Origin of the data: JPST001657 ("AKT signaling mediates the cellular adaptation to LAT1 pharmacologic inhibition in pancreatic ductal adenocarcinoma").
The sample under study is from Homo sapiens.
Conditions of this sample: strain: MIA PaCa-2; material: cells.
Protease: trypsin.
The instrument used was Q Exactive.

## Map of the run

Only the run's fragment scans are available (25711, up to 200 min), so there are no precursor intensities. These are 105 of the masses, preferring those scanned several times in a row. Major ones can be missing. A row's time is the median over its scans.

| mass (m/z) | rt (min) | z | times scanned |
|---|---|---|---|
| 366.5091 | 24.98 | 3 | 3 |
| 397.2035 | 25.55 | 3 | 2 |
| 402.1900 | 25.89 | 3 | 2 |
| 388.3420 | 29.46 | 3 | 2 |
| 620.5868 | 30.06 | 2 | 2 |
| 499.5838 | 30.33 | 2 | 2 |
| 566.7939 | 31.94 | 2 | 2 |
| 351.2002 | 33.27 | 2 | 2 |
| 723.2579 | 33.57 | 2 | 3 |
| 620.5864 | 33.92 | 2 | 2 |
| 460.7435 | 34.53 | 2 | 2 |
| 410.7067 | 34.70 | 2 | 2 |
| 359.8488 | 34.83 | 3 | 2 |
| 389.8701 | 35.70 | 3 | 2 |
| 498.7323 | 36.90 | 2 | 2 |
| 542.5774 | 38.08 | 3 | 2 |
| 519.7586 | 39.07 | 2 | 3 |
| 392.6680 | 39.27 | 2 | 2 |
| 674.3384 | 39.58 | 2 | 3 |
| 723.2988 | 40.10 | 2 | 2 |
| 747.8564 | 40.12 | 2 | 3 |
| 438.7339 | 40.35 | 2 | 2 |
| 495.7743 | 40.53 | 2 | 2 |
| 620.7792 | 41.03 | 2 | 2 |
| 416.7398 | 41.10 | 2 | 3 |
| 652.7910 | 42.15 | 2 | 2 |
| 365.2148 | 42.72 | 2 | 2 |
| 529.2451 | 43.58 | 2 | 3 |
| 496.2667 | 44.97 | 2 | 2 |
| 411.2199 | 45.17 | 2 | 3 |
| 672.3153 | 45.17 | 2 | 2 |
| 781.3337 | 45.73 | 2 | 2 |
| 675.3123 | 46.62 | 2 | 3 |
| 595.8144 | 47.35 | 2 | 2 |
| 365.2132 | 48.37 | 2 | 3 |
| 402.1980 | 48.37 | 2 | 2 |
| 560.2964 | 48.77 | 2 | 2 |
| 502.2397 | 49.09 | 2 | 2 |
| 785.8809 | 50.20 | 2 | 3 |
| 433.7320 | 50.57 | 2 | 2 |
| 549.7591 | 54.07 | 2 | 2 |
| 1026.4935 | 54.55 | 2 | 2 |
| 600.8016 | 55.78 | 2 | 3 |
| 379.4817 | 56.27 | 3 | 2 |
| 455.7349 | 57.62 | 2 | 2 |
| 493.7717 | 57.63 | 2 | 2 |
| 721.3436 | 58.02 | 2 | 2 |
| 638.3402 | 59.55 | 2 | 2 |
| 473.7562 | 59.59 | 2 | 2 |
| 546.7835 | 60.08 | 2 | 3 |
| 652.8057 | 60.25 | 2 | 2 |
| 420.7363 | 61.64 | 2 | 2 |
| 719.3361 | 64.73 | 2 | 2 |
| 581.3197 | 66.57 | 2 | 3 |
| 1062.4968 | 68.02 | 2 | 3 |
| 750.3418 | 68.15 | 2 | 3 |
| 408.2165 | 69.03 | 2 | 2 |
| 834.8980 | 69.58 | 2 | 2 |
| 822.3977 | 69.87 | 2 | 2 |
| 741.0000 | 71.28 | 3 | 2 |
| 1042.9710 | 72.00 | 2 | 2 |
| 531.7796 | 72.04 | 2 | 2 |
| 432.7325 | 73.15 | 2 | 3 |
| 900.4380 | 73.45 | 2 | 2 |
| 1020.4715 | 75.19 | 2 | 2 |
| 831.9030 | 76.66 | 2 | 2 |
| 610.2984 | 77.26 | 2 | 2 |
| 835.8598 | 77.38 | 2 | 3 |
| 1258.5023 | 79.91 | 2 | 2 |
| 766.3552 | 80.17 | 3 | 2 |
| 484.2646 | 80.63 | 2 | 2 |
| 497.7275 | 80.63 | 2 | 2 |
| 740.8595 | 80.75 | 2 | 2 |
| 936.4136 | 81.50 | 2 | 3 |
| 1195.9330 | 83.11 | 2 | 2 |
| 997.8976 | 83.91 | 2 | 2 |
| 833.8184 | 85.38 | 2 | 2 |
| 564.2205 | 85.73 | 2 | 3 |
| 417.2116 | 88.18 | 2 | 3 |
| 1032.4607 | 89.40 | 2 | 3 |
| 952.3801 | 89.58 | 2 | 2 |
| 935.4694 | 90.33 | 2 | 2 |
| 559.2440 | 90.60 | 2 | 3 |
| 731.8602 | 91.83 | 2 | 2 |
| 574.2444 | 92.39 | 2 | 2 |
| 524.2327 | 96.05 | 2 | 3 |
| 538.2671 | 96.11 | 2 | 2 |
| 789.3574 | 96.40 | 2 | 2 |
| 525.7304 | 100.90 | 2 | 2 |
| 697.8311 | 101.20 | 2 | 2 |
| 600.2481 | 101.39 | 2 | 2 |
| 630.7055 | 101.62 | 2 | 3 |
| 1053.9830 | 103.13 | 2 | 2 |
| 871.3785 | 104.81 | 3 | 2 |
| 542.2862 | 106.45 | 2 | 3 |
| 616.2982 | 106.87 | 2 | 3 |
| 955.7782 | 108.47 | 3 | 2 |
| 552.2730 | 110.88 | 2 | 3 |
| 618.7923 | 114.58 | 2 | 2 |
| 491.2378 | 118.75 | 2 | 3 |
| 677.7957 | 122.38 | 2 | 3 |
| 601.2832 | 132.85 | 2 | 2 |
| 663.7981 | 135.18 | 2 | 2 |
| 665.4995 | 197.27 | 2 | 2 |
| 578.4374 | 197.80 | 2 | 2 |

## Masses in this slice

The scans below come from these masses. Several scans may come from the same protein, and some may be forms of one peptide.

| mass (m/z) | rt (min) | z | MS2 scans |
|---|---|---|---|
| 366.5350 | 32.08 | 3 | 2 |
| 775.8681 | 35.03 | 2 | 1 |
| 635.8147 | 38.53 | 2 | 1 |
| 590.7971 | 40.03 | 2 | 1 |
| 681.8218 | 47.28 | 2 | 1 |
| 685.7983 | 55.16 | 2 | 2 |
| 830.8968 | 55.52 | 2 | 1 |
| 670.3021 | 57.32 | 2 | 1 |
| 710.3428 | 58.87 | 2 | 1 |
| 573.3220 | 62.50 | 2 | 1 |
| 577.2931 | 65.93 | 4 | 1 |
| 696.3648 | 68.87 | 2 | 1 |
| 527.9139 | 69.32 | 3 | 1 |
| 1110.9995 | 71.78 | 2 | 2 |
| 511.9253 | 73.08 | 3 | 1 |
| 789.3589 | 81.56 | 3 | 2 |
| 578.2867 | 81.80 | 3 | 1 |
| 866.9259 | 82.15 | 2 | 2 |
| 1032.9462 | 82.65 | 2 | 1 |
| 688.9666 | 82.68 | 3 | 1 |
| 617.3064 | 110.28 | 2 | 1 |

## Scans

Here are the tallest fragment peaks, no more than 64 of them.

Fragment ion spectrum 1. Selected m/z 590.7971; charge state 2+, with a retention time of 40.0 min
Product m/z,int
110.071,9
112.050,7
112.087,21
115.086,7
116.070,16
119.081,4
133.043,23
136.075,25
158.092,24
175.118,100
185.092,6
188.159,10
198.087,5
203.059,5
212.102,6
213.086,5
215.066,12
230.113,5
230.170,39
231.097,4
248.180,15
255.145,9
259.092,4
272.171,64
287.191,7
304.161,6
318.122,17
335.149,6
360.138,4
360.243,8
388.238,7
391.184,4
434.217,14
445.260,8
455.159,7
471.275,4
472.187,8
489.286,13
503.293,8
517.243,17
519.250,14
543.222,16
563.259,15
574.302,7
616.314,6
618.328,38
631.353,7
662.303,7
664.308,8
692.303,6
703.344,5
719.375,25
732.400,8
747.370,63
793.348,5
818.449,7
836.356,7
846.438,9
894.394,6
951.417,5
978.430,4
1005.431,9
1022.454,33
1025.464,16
Ranked matches:
* [+229.1629]-GTTEEVC[+57.0215]R (99%)
Annotation: 175.118 = y1, 335.149 = y2, 434.217 = y3, 563.259 = y4, 692.303 = y5, 793.348 = y6, 894.394 = y7, 287.191 = b1, 388.238 = b2, 489.286 = b3, 618.328 = b4, 747.370 = b5, 846.438 = b6, 158.092 = y1-NH3, 318.122 = y2-NH3, 471.275 = b3-H2O, 360.243 = a2, 719.375 = a5, 818.449 = a6, 360.138 = int(TEE), 112.087 = imm(R-NH3), 133.043 = imm(C(cam)), 230.170 = whole tag

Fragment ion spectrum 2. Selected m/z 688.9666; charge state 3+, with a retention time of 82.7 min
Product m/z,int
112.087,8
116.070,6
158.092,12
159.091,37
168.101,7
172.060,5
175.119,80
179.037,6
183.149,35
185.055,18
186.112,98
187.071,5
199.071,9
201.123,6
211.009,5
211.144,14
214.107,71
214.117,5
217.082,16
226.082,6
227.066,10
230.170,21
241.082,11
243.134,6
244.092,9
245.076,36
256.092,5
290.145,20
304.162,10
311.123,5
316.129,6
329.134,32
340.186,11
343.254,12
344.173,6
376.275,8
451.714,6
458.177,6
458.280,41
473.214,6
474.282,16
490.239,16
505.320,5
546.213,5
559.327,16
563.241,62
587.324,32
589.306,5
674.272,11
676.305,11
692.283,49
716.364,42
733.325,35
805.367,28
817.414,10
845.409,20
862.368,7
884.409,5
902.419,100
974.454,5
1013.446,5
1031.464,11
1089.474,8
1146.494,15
Ranked matches:
* [+229.1629]-LDEEEEDNEGGEWER (99%)
Annotation: 175.119 = y1, 304.162 = y2, 490.239 = y3, 676.305 = y5, 733.325 = y6, 862.368 = y7, 343.254 = b1, 458.280 = b2, 587.324 = b3, 716.364 = b4, 845.409 = b5, 974.454 = b6, 1089.474 = b7, 158.092 = y1-NH3, 473.214 = y3-NH3, 559.327 = a3, 817.414 = a5, 226.082 = int(EGG-H2O), 244.092 = int(EGG), 112.087 = imm(R-NH3), 159.091 = imm(W), 230.170 = whole tag

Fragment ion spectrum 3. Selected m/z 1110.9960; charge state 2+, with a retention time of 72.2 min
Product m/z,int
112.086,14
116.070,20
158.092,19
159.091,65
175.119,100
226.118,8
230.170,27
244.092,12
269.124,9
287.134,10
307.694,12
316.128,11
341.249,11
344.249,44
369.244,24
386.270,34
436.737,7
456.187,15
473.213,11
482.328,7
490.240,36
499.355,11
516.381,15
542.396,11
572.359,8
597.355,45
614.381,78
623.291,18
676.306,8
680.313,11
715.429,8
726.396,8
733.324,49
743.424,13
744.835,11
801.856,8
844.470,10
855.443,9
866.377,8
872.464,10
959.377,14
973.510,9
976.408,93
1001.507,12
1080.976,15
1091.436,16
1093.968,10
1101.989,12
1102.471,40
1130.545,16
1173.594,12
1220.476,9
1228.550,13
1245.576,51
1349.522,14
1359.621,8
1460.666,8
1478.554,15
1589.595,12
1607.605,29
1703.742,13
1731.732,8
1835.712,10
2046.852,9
Compared with scan 2, the neutral mass is about 156.10 Da heavier. The peaks in common include scan 2's y1, y3, y5 and y6. Shifted by that mass: scan 2's b1 to 499.355 (b2 here), b2 to 614.381 (b3 here), b3 to 743.424 (b4 here), b4 to 872.464 (b5 here), b5 to 1001.507 (b6 here).
Ranked matches:
* [+229.1629]-RLDEEEEDNEGGEWER (99%)
Annotation: 175.119 = y1, 490.240 = y3, 676.306 = y5, 733.324 = y6, 976.408 = y8, 1091.436 = y9, 1220.476 = y10, 1349.522 = y11, 1478.554 = y12, 1607.605 = y13, 1835.712 = y15, 386.270 = b1, 499.355 = b2, 614.381 = b3, 743.424 = b4, 872.464 = b5, 1001.507 = b6, 1130.545 = b7, 1245.576 = b8, 623.291 = b8++, 1359.621 = b9, 680.313 = b9++, 744.835 = b10++, 801.856 = b12++, 1731.732 = b13, 866.377 = b13++, 2046.852 = b15, 158.092 = y1-NH3, 287.134 = y2-NH3, 473.213 = y3-NH3, 959.377 = y8-NH3, 1589.595 = y13-H2O, 482.328 = b2-NH3, 597.355 = b3-NH3, 726.396 = b4-NH3, 855.443 = b5-NH3, 1228.550 = b8-NH3, 715.429 = a4, 844.470 = a5, 973.510 = a6, 1703.742 = a13, 1101.989 = precursor-H2O++, 1102.471 = precursor-NH3++, 244.092 = int(NE), 316.128 = int(EW), 112.086 = imm(R-NH3), 159.091 = imm(W), 230.170 = whole tag

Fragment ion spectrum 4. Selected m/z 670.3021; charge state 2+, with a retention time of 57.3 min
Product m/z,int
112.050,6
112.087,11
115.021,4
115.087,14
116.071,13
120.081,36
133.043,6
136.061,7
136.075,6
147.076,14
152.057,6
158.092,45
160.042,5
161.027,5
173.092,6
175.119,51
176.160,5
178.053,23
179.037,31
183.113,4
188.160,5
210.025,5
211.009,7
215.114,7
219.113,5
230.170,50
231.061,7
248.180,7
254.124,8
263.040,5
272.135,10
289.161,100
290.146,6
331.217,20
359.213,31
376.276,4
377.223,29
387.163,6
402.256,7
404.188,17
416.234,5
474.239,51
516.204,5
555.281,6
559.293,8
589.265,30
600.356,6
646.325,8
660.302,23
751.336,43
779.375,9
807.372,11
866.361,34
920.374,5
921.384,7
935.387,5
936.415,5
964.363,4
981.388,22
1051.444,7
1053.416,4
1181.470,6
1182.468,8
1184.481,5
Ranked matches:
* [+229.1629]-EN[+0.9840]DAFEDGGR (99%)
Annotation: 175.119 = y1, 289.161 = y3, 404.188 = y4, 751.336 = y7, 866.361 = y8, 981.388 = y9, 359.213 = b1, 474.239 = b2, 589.265 = b3, 660.302 = b4, 807.372 = b5, 936.415 = b6, 1051.444 = b7, 158.092 = y1-NH3, 215.114 = y2-NH3, 272.135 = y3-NH3, 387.163 = y4-NH3, 516.204 = y5-NH3, 964.363 = y9-NH3, 331.217 = a1, 779.375 = a5, 219.113 = int(AF), 231.061 = int(N[+0.9840]D), 112.087 = imm(R-NH3), 120.081 = imm(F), 230.170 = whole tag

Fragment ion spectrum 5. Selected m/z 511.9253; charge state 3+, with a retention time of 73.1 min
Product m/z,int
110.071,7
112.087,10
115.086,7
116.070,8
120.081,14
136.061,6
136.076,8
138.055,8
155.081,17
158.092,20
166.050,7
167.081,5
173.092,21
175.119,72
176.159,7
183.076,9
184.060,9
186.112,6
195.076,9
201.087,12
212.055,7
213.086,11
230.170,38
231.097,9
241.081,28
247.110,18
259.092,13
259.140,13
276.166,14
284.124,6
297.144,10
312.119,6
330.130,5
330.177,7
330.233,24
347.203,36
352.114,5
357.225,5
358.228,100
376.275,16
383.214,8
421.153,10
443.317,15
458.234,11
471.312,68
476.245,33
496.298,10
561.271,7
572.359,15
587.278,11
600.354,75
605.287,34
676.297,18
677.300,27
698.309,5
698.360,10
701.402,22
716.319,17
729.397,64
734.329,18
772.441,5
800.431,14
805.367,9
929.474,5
Ranked matches:
* [+229.1629]-QLEEAEEEATR (99%)
Annotation: 175.119 = y1, 276.166 = y2, 347.203 = y3, 476.245 = y4, 605.287 = y5, 734.329 = y6, 805.367 = y7, 358.228 = b1, 471.312 = b2, 600.354 = b3, 729.397 = b4, 800.431 = b5, 929.474 = b6, 158.092 = y1-NH3, 259.140 = y2-NH3, 330.177 = y3-NH3, 458.234 = y4-H2O, 587.278 = y5-H2O, 716.319 = y6-H2O, 330.233 = a1, 443.317 = a2, 572.359 = a3, 701.402 = a4, 772.441 = a5, 155.081 = int(AT-H2O), 173.092 = int(AT), 183.076 = int(EA-H2O), 201.087 = int(EA), 231.097 = int(EE-CO), 241.081 = int(EE-H2O), 259.092 = int(EE), 312.119 = int(EEA-H2O), 330.130 = int(EEA), 112.087 = imm(R-NH3), 230.170 = whole tag

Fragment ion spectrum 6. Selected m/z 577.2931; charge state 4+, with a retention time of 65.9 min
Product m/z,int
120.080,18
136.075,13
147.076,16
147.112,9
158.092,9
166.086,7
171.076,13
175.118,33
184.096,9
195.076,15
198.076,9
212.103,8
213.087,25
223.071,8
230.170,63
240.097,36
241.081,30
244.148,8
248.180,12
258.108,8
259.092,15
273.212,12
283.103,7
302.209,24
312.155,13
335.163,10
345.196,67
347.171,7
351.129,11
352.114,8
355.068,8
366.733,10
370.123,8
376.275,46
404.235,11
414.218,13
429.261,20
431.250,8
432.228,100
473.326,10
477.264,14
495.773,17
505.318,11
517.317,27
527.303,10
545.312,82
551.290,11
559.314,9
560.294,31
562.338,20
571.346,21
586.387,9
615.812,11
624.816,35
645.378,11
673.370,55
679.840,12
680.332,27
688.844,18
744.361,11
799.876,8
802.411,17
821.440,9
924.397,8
Ranked matches:
* [+229.1629]-N[+0.9840]SLQEQQEEEEEARK[+229.1629] (99%)
Annotation: 376.275 = y1, 302.209 = y3++, 366.733 = y4++, 431.250 = y5++, 495.773 = y6++, 560.294 = y7++, 624.816 = y8++, 688.844 = y9++, 345.196 = b1, 432.228 = b2, 545.312 = b3, 673.370 = b4, 802.411 = b5, 586.387 = y3-NH3, 551.290 = y7-H2O++, 615.812 = y8-H2O++, 679.840 = y9-H2O++, 680.332 = y9-NH3++, 744.361 = y10-NH3++, 414.218 = b2-H2O, 527.303 = b3-H2O, 404.235 = a2, 517.317 = a3, 645.378 = a4, 240.097 = int(QE-H2O), 241.081 = int(EE-H2O), 258.108 = int(QE), 259.092 = int(EE), 230.170 = whole tag

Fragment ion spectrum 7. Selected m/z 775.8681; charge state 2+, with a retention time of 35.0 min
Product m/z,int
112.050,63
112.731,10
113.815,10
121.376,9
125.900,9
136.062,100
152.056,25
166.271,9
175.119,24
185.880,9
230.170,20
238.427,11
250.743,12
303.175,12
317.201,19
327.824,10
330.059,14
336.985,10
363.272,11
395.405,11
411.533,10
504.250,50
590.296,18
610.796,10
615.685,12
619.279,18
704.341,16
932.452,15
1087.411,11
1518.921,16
Ranked matches:
* [+229.1629]-SSGENVEN[+0.9840]NSQR (90%)
Annotation: 175.119 = y1, 303.175 = y2, 504.250 = y4, 619.279 = y5, 317.201 = b1, 590.296 = b4, 704.341 = b5, 932.452 = b7, 230.170 = whole tag

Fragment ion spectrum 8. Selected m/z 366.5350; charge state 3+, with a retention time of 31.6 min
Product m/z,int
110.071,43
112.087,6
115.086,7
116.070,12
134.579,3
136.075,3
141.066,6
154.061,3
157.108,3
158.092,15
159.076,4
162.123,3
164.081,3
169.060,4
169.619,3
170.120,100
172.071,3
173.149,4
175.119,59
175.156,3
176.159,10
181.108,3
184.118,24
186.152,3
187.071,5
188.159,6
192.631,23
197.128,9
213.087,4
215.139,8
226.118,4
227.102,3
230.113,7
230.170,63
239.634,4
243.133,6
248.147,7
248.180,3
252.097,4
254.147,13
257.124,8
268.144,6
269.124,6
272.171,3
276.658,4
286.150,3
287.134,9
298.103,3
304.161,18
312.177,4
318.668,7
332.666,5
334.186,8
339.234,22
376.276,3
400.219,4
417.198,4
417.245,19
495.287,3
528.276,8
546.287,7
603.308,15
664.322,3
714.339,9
Ranked matches:
* [+229.1629]-HQGELER (99%)
Annotation: 175.119 = y1, 304.161 = y2, 417.245 = y3, 546.287 = y4, 603.308 = y5, 184.118 = b1++, 495.287 = b2, 248.147 = b2++, 276.658 = b3++, 157.108 = y1-H2O, 158.092 = y1-NH3, 286.150 = y2-H2O, 287.134 = y2-NH3, 400.219 = y3-NH3, 528.276 = y4-H2O, 714.339 = y6-NH3, 239.634 = b2-NH3++, 268.144 = b3-NH3++, 664.322 = b4-NH3, 332.666 = b4-NH3++, 339.234 = a1, 159.076 = int(GE-CO), 169.060 = int(GE-H2O), 187.071 = int(GE), 215.139 = int(EL-CO), 243.133 = int(EL), 110.071 = imm(H), 112.087 = imm(R-NH3), 230.170 = whole tag

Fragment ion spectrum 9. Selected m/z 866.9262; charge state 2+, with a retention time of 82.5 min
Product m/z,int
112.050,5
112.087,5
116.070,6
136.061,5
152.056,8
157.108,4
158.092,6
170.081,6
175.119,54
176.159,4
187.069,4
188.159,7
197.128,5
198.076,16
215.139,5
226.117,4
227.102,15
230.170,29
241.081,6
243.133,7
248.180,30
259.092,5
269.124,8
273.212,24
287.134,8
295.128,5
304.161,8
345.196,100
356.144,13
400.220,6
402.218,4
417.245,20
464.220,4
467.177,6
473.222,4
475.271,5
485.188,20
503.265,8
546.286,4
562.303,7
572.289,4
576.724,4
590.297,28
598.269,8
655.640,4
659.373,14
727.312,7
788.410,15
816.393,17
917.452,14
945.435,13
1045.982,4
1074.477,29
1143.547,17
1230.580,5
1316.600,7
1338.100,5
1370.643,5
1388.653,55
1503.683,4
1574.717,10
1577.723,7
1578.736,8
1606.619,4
Ranked matches:
* [+229.1629]-DGTSPEEEIEIER (99%)
Annotation: 175.119 = y1, 304.161 = y2, 417.245 = y3, 546.286 = y4, 659.373 = y5, 788.410 = y6, 917.452 = y7, 1143.547 = y9, 1230.580 = y10, 1388.653 = y12, 345.196 = b1, 402.218 = b2, 503.265 = b3, 590.297 = b4, 816.393 = b6, 945.435 = b7, 1074.477 = b8, 1316.600 = b10, 157.108 = y1-H2O, 158.092 = y1-NH3, 287.134 = y2-NH3, 400.220 = y3-NH3, 1370.643 = y12-H2O, 475.271 = a3, 562.303 = a4, 215.139 = int(EI-CO), 227.102 = int(PE), 241.081 = int(EE-H2O), 243.133 = int(EI), 259.092 = int(EE), 356.144 = int(PEE), 485.188 = int(PEEE), 598.269 = int(PEEEI), 727.312 = int(PEEEIE), 112.087 = imm(R-NH3), 230.170 = whole tag

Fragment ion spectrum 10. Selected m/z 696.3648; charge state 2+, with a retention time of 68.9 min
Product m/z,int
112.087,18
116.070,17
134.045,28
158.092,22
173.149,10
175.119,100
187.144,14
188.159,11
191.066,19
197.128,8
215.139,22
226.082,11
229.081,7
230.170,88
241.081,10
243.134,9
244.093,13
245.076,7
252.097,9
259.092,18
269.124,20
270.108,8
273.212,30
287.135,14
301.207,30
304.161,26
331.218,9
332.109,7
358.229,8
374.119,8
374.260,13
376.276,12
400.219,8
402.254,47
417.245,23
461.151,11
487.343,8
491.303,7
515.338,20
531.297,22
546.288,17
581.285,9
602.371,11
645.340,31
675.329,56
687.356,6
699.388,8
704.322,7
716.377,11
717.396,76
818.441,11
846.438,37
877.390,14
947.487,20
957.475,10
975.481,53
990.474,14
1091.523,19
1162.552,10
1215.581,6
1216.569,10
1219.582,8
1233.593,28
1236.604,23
Ranked matches:
* [+229.1629]-ATISDEEIER (99%)
Annotation: 175.119 = y1, 304.161 = y2, 417.245 = y3, 546.288 = y4, 675.329 = y5, 877.390 = y7, 990.474 = y8, 1091.523 = y9, 301.207 = b1, 402.254 = b2, 515.338 = b3, 602.371 = b4, 717.396 = b5, 846.438 = b6, 975.481 = b7, 158.092 = y1-NH3, 287.135 = y2-NH3, 400.219 = y3-NH3, 699.388 = b5-H2O, 957.475 = b7-H2O, 273.212 = a1, 374.260 = a2, 487.343 = a3, 818.441 = a6, 947.487 = a7, 687.356 = precursor-H2O++, 187.144 = int(TI-CO), 197.128 = int(TI-H2O), 215.139 = int(TI), 241.081 = int(EE-H2O), 243.134 = int(EI), 245.076 = int(DE), 259.092 = int(EE), 332.109 = int(SDE), 374.119 = int(DEE), 461.151 = int(SDEE), 112.087 = imm(R-NH3), 230.170 = whole tag

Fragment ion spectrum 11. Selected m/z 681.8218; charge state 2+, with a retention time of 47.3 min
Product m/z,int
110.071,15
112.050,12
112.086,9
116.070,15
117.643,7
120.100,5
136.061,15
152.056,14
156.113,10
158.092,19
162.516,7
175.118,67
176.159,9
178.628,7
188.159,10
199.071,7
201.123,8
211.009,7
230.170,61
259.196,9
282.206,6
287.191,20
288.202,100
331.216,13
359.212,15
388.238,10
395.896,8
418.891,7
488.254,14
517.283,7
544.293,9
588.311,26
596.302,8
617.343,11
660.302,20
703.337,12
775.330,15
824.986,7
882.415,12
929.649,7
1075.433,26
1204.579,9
Ranked matches:
* [+229.1629]-EEGDDGQDLR (99%)
Annotation: 175.118 = y1, 288.202 = y2, 588.311 = y5, 703.337 = y6, 359.212 = b1, 488.254 = b2, 660.302 = b4, 775.330 = b5, 1075.433 = b8, 158.092 = y1-NH3, 331.216 = a1, 517.283 = a3, 112.086 = imm(R-NH3), 230.170 = whole tag

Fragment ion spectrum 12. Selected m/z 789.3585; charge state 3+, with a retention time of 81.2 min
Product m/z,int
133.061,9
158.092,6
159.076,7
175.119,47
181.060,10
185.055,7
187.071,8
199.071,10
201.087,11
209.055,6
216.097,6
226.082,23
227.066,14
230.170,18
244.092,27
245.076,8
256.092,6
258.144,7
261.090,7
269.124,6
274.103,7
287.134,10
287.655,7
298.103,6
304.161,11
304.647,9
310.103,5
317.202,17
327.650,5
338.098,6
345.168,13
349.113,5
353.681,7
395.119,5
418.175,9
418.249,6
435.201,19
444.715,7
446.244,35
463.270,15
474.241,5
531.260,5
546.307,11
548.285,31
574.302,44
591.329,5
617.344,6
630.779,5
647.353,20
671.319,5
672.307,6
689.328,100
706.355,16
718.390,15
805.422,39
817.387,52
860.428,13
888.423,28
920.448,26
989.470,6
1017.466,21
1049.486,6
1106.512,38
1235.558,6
Ranked matches:
* [+229.1629]-SEQDQAENEGEDSAVLMER (99%)
Annotation: 175.119 = y1, 304.161 = y2, 435.201 = y3, 548.285 = y4, 647.353 = y5, 718.390 = y6, 805.422 = y7, 920.448 = y8, 1049.486 = y9, 1106.512 = y10, 1235.558 = y11, 317.202 = b1, 446.244 = b2, 574.302 = b3, 689.328 = b4, 817.387 = b5, 888.423 = b6, 1017.466 = b7, 158.092 = y1-NH3, 287.134 = y2-NH3, 418.175 = y3-NH3, 531.260 = y4-NH3, 671.319 = b4-H2O, 672.307 = b4-NH3, 418.249 = a2, 546.307 = a3, 860.428 = a6, 989.470 = a7, 159.076 = int(SA), 187.071 = int(EG), 201.087 = int(AE), 216.097 = int(QD-CO), 227.066 = int(ED-H2O), 244.092 = int(QD), 245.076 = int(ED), 256.092 = int(DSA-H2O), 258.144 = int(SAV), 261.090 = int(ME), 274.103 = int(DSA), 230.170 = whole tag

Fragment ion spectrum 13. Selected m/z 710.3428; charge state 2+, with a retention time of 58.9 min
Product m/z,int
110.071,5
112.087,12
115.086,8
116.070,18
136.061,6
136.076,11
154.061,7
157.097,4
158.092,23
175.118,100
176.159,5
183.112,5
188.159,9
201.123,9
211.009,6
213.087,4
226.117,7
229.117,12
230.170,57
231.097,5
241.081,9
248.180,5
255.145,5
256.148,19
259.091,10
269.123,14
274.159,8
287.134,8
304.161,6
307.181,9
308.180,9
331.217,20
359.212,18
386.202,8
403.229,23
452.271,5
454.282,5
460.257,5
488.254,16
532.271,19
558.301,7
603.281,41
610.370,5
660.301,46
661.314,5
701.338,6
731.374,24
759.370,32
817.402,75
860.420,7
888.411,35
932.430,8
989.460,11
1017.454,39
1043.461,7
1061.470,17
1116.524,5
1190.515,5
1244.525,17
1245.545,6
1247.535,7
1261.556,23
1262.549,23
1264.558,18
Ranked matches:
* [+229.1629]-EEDGVEEVER (99%)
Annotation: 175.118 = y1, 304.161 = y2, 403.229 = y3, 532.271 = y4, 661.314 = y5, 817.402 = y7, 932.430 = y8, 1061.470 = y9, 359.212 = b1, 488.254 = b2, 603.281 = b3, 660.301 = b4, 759.370 = b5, 888.411 = b6, 1017.454 = b7, 1116.524 = b8, 158.092 = y1-NH3, 287.134 = y2-NH3, 386.202 = y3-NH3, 1043.461 = y9-H2O, 331.217 = a1, 460.257 = a2, 731.374 = a5, 860.420 = a6, 989.460 = a7, 701.338 = precursor-H2O++, 157.097 = int(GV), 201.123 = int(VE-CO), 229.117 = int(VE), 231.097 = int(EE-CO), 241.081 = int(EE-H2O), 259.091 = int(EE), 112.087 = imm(R-NH3), 230.170 = whole tag

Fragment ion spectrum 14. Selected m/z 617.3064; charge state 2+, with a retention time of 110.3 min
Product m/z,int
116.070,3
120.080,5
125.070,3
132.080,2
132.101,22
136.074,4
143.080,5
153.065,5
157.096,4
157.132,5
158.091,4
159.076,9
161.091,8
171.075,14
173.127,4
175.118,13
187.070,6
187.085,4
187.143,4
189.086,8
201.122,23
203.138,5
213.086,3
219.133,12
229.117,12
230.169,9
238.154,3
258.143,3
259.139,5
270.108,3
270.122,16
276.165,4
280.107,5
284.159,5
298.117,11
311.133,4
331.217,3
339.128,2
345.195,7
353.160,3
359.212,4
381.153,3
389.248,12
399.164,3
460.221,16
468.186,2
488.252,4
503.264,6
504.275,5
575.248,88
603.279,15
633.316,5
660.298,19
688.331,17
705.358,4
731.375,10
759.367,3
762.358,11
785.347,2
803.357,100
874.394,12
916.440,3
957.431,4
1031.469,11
Ranked matches:
* [+229.1629]-DDDIDIDAI (99%)
Annotation: 132.101 = y1, 203.138 = y2, 345.195 = b1, 460.221 = b2, 575.248 = b3, 688.331 = b4, 803.357 = b5, 916.440 = b6, 1031.469 = b7, 785.347 = b5-H2O, 159.076 = int(DA-CO), 187.070 = int(DA), 201.122 = int(DI-CO), 229.117 = int(DI), 230.169 = whole tag

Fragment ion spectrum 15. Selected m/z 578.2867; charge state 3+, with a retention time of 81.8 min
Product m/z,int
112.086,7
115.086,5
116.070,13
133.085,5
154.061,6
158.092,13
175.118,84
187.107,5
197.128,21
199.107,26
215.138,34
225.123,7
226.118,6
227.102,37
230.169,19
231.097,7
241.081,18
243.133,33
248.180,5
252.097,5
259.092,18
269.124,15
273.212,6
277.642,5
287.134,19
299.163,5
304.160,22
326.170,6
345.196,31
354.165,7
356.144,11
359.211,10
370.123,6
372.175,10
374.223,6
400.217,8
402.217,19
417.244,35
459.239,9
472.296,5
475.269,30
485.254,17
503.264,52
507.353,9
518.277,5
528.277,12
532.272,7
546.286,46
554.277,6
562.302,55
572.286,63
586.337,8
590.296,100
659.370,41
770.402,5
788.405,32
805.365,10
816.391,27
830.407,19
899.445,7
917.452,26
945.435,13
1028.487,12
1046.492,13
The same neutral mass as scan 9, in a different charge state. Recurring here: scan 9's b7, y1, y2, y3, y4, y5, y6 and y7.
Ranked matches:
* [+229.1629]-DGTSPEEEIEIER (99%)
Annotation: 175.118 = y1, 304.160 = y2, 417.244 = y3, 546.286 = y4, 659.370 = y5, 788.405 = y6, 917.452 = y7, 1046.492 = y8, 345.196 = b1, 402.217 = b2, 503.264 = b3, 590.296 = b4, 816.391 = b6, 945.435 = b7, 158.092 = y1-NH3, 287.134 = y2-NH3, 400.217 = y3-NH3, 528.277 = y4-H2O, 770.402 = y6-H2O, 899.445 = y7-H2O, 1028.487 = y8-H2O, 485.254 = b3-H2O, 374.223 = a2, 475.269 = a3, 562.302 = a4, 199.107 = int(PE-CO), 215.138 = int(EI-CO), 225.123 = int(EI-H2O), 227.102 = int(PE), 231.097 = int(EE-CO), 241.081 = int(EE-H2O), 243.133 = int(EI), 259.092 = int(EE), 354.165 = int(EEI-H2O), 356.144 = int(PEE), 372.175 = int(EEI), 112.086 = imm(R-NH3), 230.169 = whole tag

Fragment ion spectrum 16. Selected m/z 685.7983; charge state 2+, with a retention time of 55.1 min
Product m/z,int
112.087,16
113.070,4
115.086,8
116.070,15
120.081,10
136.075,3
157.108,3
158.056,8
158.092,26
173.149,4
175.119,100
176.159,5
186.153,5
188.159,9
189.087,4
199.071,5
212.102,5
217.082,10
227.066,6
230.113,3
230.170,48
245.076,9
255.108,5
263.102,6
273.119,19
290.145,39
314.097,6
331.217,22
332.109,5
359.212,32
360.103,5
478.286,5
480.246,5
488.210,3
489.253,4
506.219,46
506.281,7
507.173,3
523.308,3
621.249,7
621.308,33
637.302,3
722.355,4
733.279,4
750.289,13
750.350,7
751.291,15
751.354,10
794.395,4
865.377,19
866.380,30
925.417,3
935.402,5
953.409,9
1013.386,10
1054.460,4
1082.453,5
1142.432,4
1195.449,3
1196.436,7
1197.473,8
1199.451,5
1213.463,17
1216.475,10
Ranked matches:
* [+229.1629]-EFDEDSEDR (99%)
Annotation: 175.119 = y1, 290.145 = y2, 506.219 = y4, 621.249 = y5, 750.289 = y6, 359.212 = b1, 506.281 = b2, 621.308 = b3, 750.350 = b4, 865.377 = b5, 157.108 = y1-H2O, 158.092 = y1-NH3, 273.119 = y2-NH3, 488.210 = y4-H2O, 331.217 = a1, 478.286 = a2, 722.355 = a4, 189.087 = int(SE-CO), 199.071 = int(SE-H2O), 217.082 = int(SE), 227.066 = int(DE-H2O), 245.076 = int(DE), 263.102 = int(FD), 314.097 = int(EDS-H2O), 332.109 = int(EDS), 360.103 = int(DED), 507.173 = int(FDED), 112.087 = imm(R-NH3), 120.081 = imm(F), 230.170 = whole tag

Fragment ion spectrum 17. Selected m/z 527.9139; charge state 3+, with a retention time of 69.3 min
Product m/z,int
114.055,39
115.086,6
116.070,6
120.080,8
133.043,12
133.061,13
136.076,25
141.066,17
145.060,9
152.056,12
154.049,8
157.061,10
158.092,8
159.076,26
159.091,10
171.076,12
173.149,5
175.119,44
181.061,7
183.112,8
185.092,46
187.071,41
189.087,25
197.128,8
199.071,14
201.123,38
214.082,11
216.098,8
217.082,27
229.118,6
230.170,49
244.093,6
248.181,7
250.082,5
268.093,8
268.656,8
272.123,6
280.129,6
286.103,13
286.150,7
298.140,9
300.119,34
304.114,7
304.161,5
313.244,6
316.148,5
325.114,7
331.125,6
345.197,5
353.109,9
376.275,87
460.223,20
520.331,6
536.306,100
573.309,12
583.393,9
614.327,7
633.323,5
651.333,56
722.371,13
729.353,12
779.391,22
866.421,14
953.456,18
Ranked matches:
* [+42.0106]-AADISESSGADC[+57.0215]K[+229.1629] (99%)
Annotation: 376.275 = y1, 536.306 = y2, 268.656 = y2++, 651.333 = y3, 722.371 = y4, 779.391 = y5, 866.421 = y6, 953.456 = y7, 114.055 = b1, 185.092 = b2, 300.119 = b3, 633.323 = y3-H2O, 272.123 = a3, 145.060 = int(SG), 159.076 = int(AD-CO), 183.112 = int(IS-H2O), 187.071 = int(AD), 189.087 = int(SE-CO), 199.071 = int(SE-H2O), 201.123 = int(IS), 216.098 = int(SGA), 217.082 = int(SE), 229.118 = int(DI), 244.093 = int(GAD), 286.103 = int(SES-H2O), 298.140 = int(DIS-H2O), 304.114 = int(SES), 316.148 = int(DIS), 331.125 = int(SGAD), 133.043 = imm(C(cam)), 230.170 = whole tag

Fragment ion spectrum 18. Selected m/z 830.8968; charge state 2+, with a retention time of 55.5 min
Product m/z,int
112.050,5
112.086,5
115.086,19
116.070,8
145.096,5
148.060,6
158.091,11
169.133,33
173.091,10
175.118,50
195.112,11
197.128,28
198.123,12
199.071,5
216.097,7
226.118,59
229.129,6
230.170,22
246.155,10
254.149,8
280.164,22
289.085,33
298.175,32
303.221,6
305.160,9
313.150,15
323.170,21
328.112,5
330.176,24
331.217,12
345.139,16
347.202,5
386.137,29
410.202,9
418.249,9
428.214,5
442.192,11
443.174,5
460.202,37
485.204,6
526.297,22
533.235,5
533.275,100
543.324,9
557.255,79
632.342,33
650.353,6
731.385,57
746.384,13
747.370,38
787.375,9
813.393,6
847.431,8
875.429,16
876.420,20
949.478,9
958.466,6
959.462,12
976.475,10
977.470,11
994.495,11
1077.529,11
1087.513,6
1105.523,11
Ranked matches:
* [+229.1629]-TSDVNETQPPQSE (99%)
Annotation: 148.060 = y1, 460.202 = y4, 557.255 = y5, 331.217 = b1, 418.249 = b2, 533.275 = b3, 632.342 = b4, 746.384 = b5, 875.429 = b6, 976.475 = b7, 345.139 = y3-H2O, 442.192 = y4-H2O, 443.174 = y4-NH3, 958.466 = b7-H2O, 1087.513 = b8-NH3, 303.221 = a1, 847.431 = a6, 313.150 = int(PQS), 323.170 = int(QPP), 410.202 = int(PPQS), 230.170 = whole tag

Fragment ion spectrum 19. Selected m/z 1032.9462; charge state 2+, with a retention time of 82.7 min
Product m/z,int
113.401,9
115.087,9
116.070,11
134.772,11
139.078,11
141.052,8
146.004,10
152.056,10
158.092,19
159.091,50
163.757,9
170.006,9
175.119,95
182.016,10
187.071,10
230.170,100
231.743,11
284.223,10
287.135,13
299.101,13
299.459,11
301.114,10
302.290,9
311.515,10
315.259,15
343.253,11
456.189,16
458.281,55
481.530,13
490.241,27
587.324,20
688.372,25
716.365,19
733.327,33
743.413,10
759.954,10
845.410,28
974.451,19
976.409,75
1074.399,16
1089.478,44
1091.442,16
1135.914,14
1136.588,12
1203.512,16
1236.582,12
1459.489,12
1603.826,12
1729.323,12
The same neutral mass as scan 2, at another charge and at about the same time. The peaks in common include scan 2's b3, b4, b5, b6, b7, y1, y3 and y6.
Ranked matches:
* [+229.1629]-LDEEEEDNEGGEWER (99%)
Annotation: 175.119 = y1, 490.241 = y3, 733.327 = y6, 976.409 = y8, 1091.442 = y9, 343.253 = b1, 458.281 = b2, 587.324 = b3, 716.365 = b4, 845.410 = b5, 974.451 = b6, 1089.478 = b7, 1203.512 = b8, 158.092 = y1-NH3, 287.135 = y2-NH3, 315.259 = a1, 688.372 = a4, 187.071 = int(EG), 301.114 = int(NEG), 159.091 = imm(W), 230.170 = whole tag

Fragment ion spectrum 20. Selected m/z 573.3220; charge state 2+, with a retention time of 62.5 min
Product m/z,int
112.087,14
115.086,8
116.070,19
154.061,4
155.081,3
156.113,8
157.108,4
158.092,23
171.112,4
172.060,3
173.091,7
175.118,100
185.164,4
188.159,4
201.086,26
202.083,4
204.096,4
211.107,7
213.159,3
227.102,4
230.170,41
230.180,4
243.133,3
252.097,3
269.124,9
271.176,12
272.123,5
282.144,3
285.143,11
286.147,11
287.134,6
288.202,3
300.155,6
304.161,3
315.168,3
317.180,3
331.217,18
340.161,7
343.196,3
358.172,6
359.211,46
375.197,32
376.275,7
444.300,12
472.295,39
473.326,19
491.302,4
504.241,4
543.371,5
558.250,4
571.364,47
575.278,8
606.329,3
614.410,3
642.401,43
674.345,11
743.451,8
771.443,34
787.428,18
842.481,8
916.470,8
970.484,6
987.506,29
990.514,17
Ranked matches:
* [+229.1629]-EIVAEAER (99%)
Annotation: 175.118 = y1, 304.161 = y2, 375.197 = y3, 504.241 = y4, 575.278 = y5, 674.345 = y6, 787.428 = y7, 359.211 = b1, 472.295 = b2, 571.364 = b3, 642.401 = b4, 771.443 = b5, 842.481 = b6, 157.108 = y1-H2O, 158.092 = y1-NH3, 286.147 = y2-H2O, 287.134 = y2-NH3, 358.172 = y3-NH3, 558.250 = y5-NH3, 331.217 = a1, 444.300 = a2, 543.371 = a3, 614.410 = a4, 743.451 = a5, 171.112 = int(VA), 173.091 = int(AE-CO), 185.164 = int(IV-CO), 201.086 = int(AE), 213.159 = int(IV), 272.123 = int(AEA), 282.144 = int(VAE-H2O), 300.155 = int(VAE), 112.087 = imm(R-NH3), 230.170 = whole tag

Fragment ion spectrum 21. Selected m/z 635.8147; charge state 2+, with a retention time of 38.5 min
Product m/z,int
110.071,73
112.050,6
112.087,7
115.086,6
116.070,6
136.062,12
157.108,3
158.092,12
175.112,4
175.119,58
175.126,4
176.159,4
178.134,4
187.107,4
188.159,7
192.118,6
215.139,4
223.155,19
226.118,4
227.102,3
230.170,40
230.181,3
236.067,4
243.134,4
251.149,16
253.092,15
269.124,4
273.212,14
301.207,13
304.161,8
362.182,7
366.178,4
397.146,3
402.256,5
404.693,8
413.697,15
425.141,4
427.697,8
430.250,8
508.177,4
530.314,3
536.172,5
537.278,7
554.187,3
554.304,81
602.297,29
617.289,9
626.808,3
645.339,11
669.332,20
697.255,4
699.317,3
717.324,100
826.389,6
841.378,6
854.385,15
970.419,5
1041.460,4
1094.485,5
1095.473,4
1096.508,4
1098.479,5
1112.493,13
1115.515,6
Ranked matches:
* [+229.1629]-AEGN[+0.9840]DHIER (99%)
Annotation: 175.119 = y1, 304.161 = y2, 554.304 = y4, 669.332 = y5, 841.378 = y7, 970.419 = y8, 301.207 = b1, 430.250 = b2, 602.297 = b4, 717.324 = b5, 854.385 = b6, 427.697 = b6++, 1096.508 = b8, 157.108 = y1-H2O, 158.092 = y1-NH3, 537.278 = y4-NH3, 699.317 = b5-H2O, 273.212 = a1, 402.256 = a2, 826.389 = a6, 626.808 = precursor-H2O++, 215.139 = int(IE-CO), 223.155 = int(HI-CO), 243.134 = int(IE), 251.149 = int(HI), 253.092 = int(DH), 366.178 = int(DHI), 425.141 = int(GN[+0.9840]DH), 110.071 = imm(H), 112.087 = imm(R-NH3), 230.170 = whole tag

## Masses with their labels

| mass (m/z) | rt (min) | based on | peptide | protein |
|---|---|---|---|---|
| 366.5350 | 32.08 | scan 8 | [+229.1629]-HQGELER | a variant or close relative of MYH10 |
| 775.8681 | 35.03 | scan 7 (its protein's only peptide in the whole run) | [+229.1629]-SSGENVEN[+0.9840]NSQR | RLIM (rests on one peptide) |
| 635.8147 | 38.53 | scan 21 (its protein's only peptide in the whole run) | [+229.1629]-AEGN[+0.9840]DHIER | NOMO1 (or a close relative) (rests on one peptide) |
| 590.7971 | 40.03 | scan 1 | [+229.1629]-GTTEEVC[+57.0215]R | EIF3C (or a close relative) |
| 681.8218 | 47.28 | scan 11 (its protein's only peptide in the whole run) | [+229.1629]-EEGDDGQDLR | AKAP13 (rests on one peptide) |
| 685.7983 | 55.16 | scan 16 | [+229.1629]-EFDEDSEDR | SEPTIN9 |
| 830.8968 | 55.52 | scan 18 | [+229.1629]-TSDVNETQPPQSE | MYH10 |
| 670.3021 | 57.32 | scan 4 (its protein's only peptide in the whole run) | [+229.1629]-EN[+0.9840]DAFEDGGR | OPTN (rests on one peptide) |
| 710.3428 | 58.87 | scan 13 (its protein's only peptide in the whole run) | [+229.1629]-EEDGVEEVER | CHD5 (rests on one peptide) |
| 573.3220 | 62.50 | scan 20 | [+229.1629]-EIVAEAER | EIF5 |
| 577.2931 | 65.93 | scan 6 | [+229.1629]-N[+0.9840]SLQEQQEEEEEARK[+229.1629] | MYH10 |
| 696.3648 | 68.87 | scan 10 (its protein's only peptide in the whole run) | [+229.1629]-ATISDEEIER | CHMP2B (rests on one peptide) |
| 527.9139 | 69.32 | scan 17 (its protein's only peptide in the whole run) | [+42.0106]-AADISESSGADC[+57.0215]K[+229.1629] | DENR (rests on one peptide) |
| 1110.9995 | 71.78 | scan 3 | [+229.1629]-RLDEEEEDNEGGEWER | EIF3C |
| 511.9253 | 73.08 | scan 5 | [+229.1629]-QLEEAEEEATR | MYH10 |
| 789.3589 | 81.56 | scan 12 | [+229.1629]-SEQDQAENEGEDSAVLMER | EIF3C (or a close relative) |
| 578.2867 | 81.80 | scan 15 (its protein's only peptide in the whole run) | [+229.1629]-DGTSPEEEIEIER | ESF1 (rests on one peptide) |
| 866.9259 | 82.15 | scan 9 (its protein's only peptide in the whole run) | [+229.1629]-DGTSPEEEIEIER | ESF1 (rests on one peptide) |
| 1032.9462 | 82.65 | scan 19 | [+229.1629]-LDEEEEDNEGGEWER | EIF3C |
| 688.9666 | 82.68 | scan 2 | [+229.1629]-LDEEEEDNEGGEWER | EIF3C |
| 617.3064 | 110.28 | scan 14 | [+229.1629]-DDDIDIDAI | EIF5 |

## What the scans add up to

- Scans 1, 2, 3, 12 and 19: 4 peptides of Eukaryotic translation initiation factor 3 subunit C (EIF3C, Q99613). These scans cover residues 288-303, 494-501 and 532-550 of its 913 residues. 2 of the peptides could also come from a close relative.
- Scans 5, 6, 8 and 18: 4 peptides of Myosin-10 (MYH10, P35580) or of its close relatives.
- Scans 14 and 20: 2 peptides of Eukaryotic translation initiation factor 5 (EIF5, P55010). These scans cover residues 262-269 and 423-431 of its 431 residues.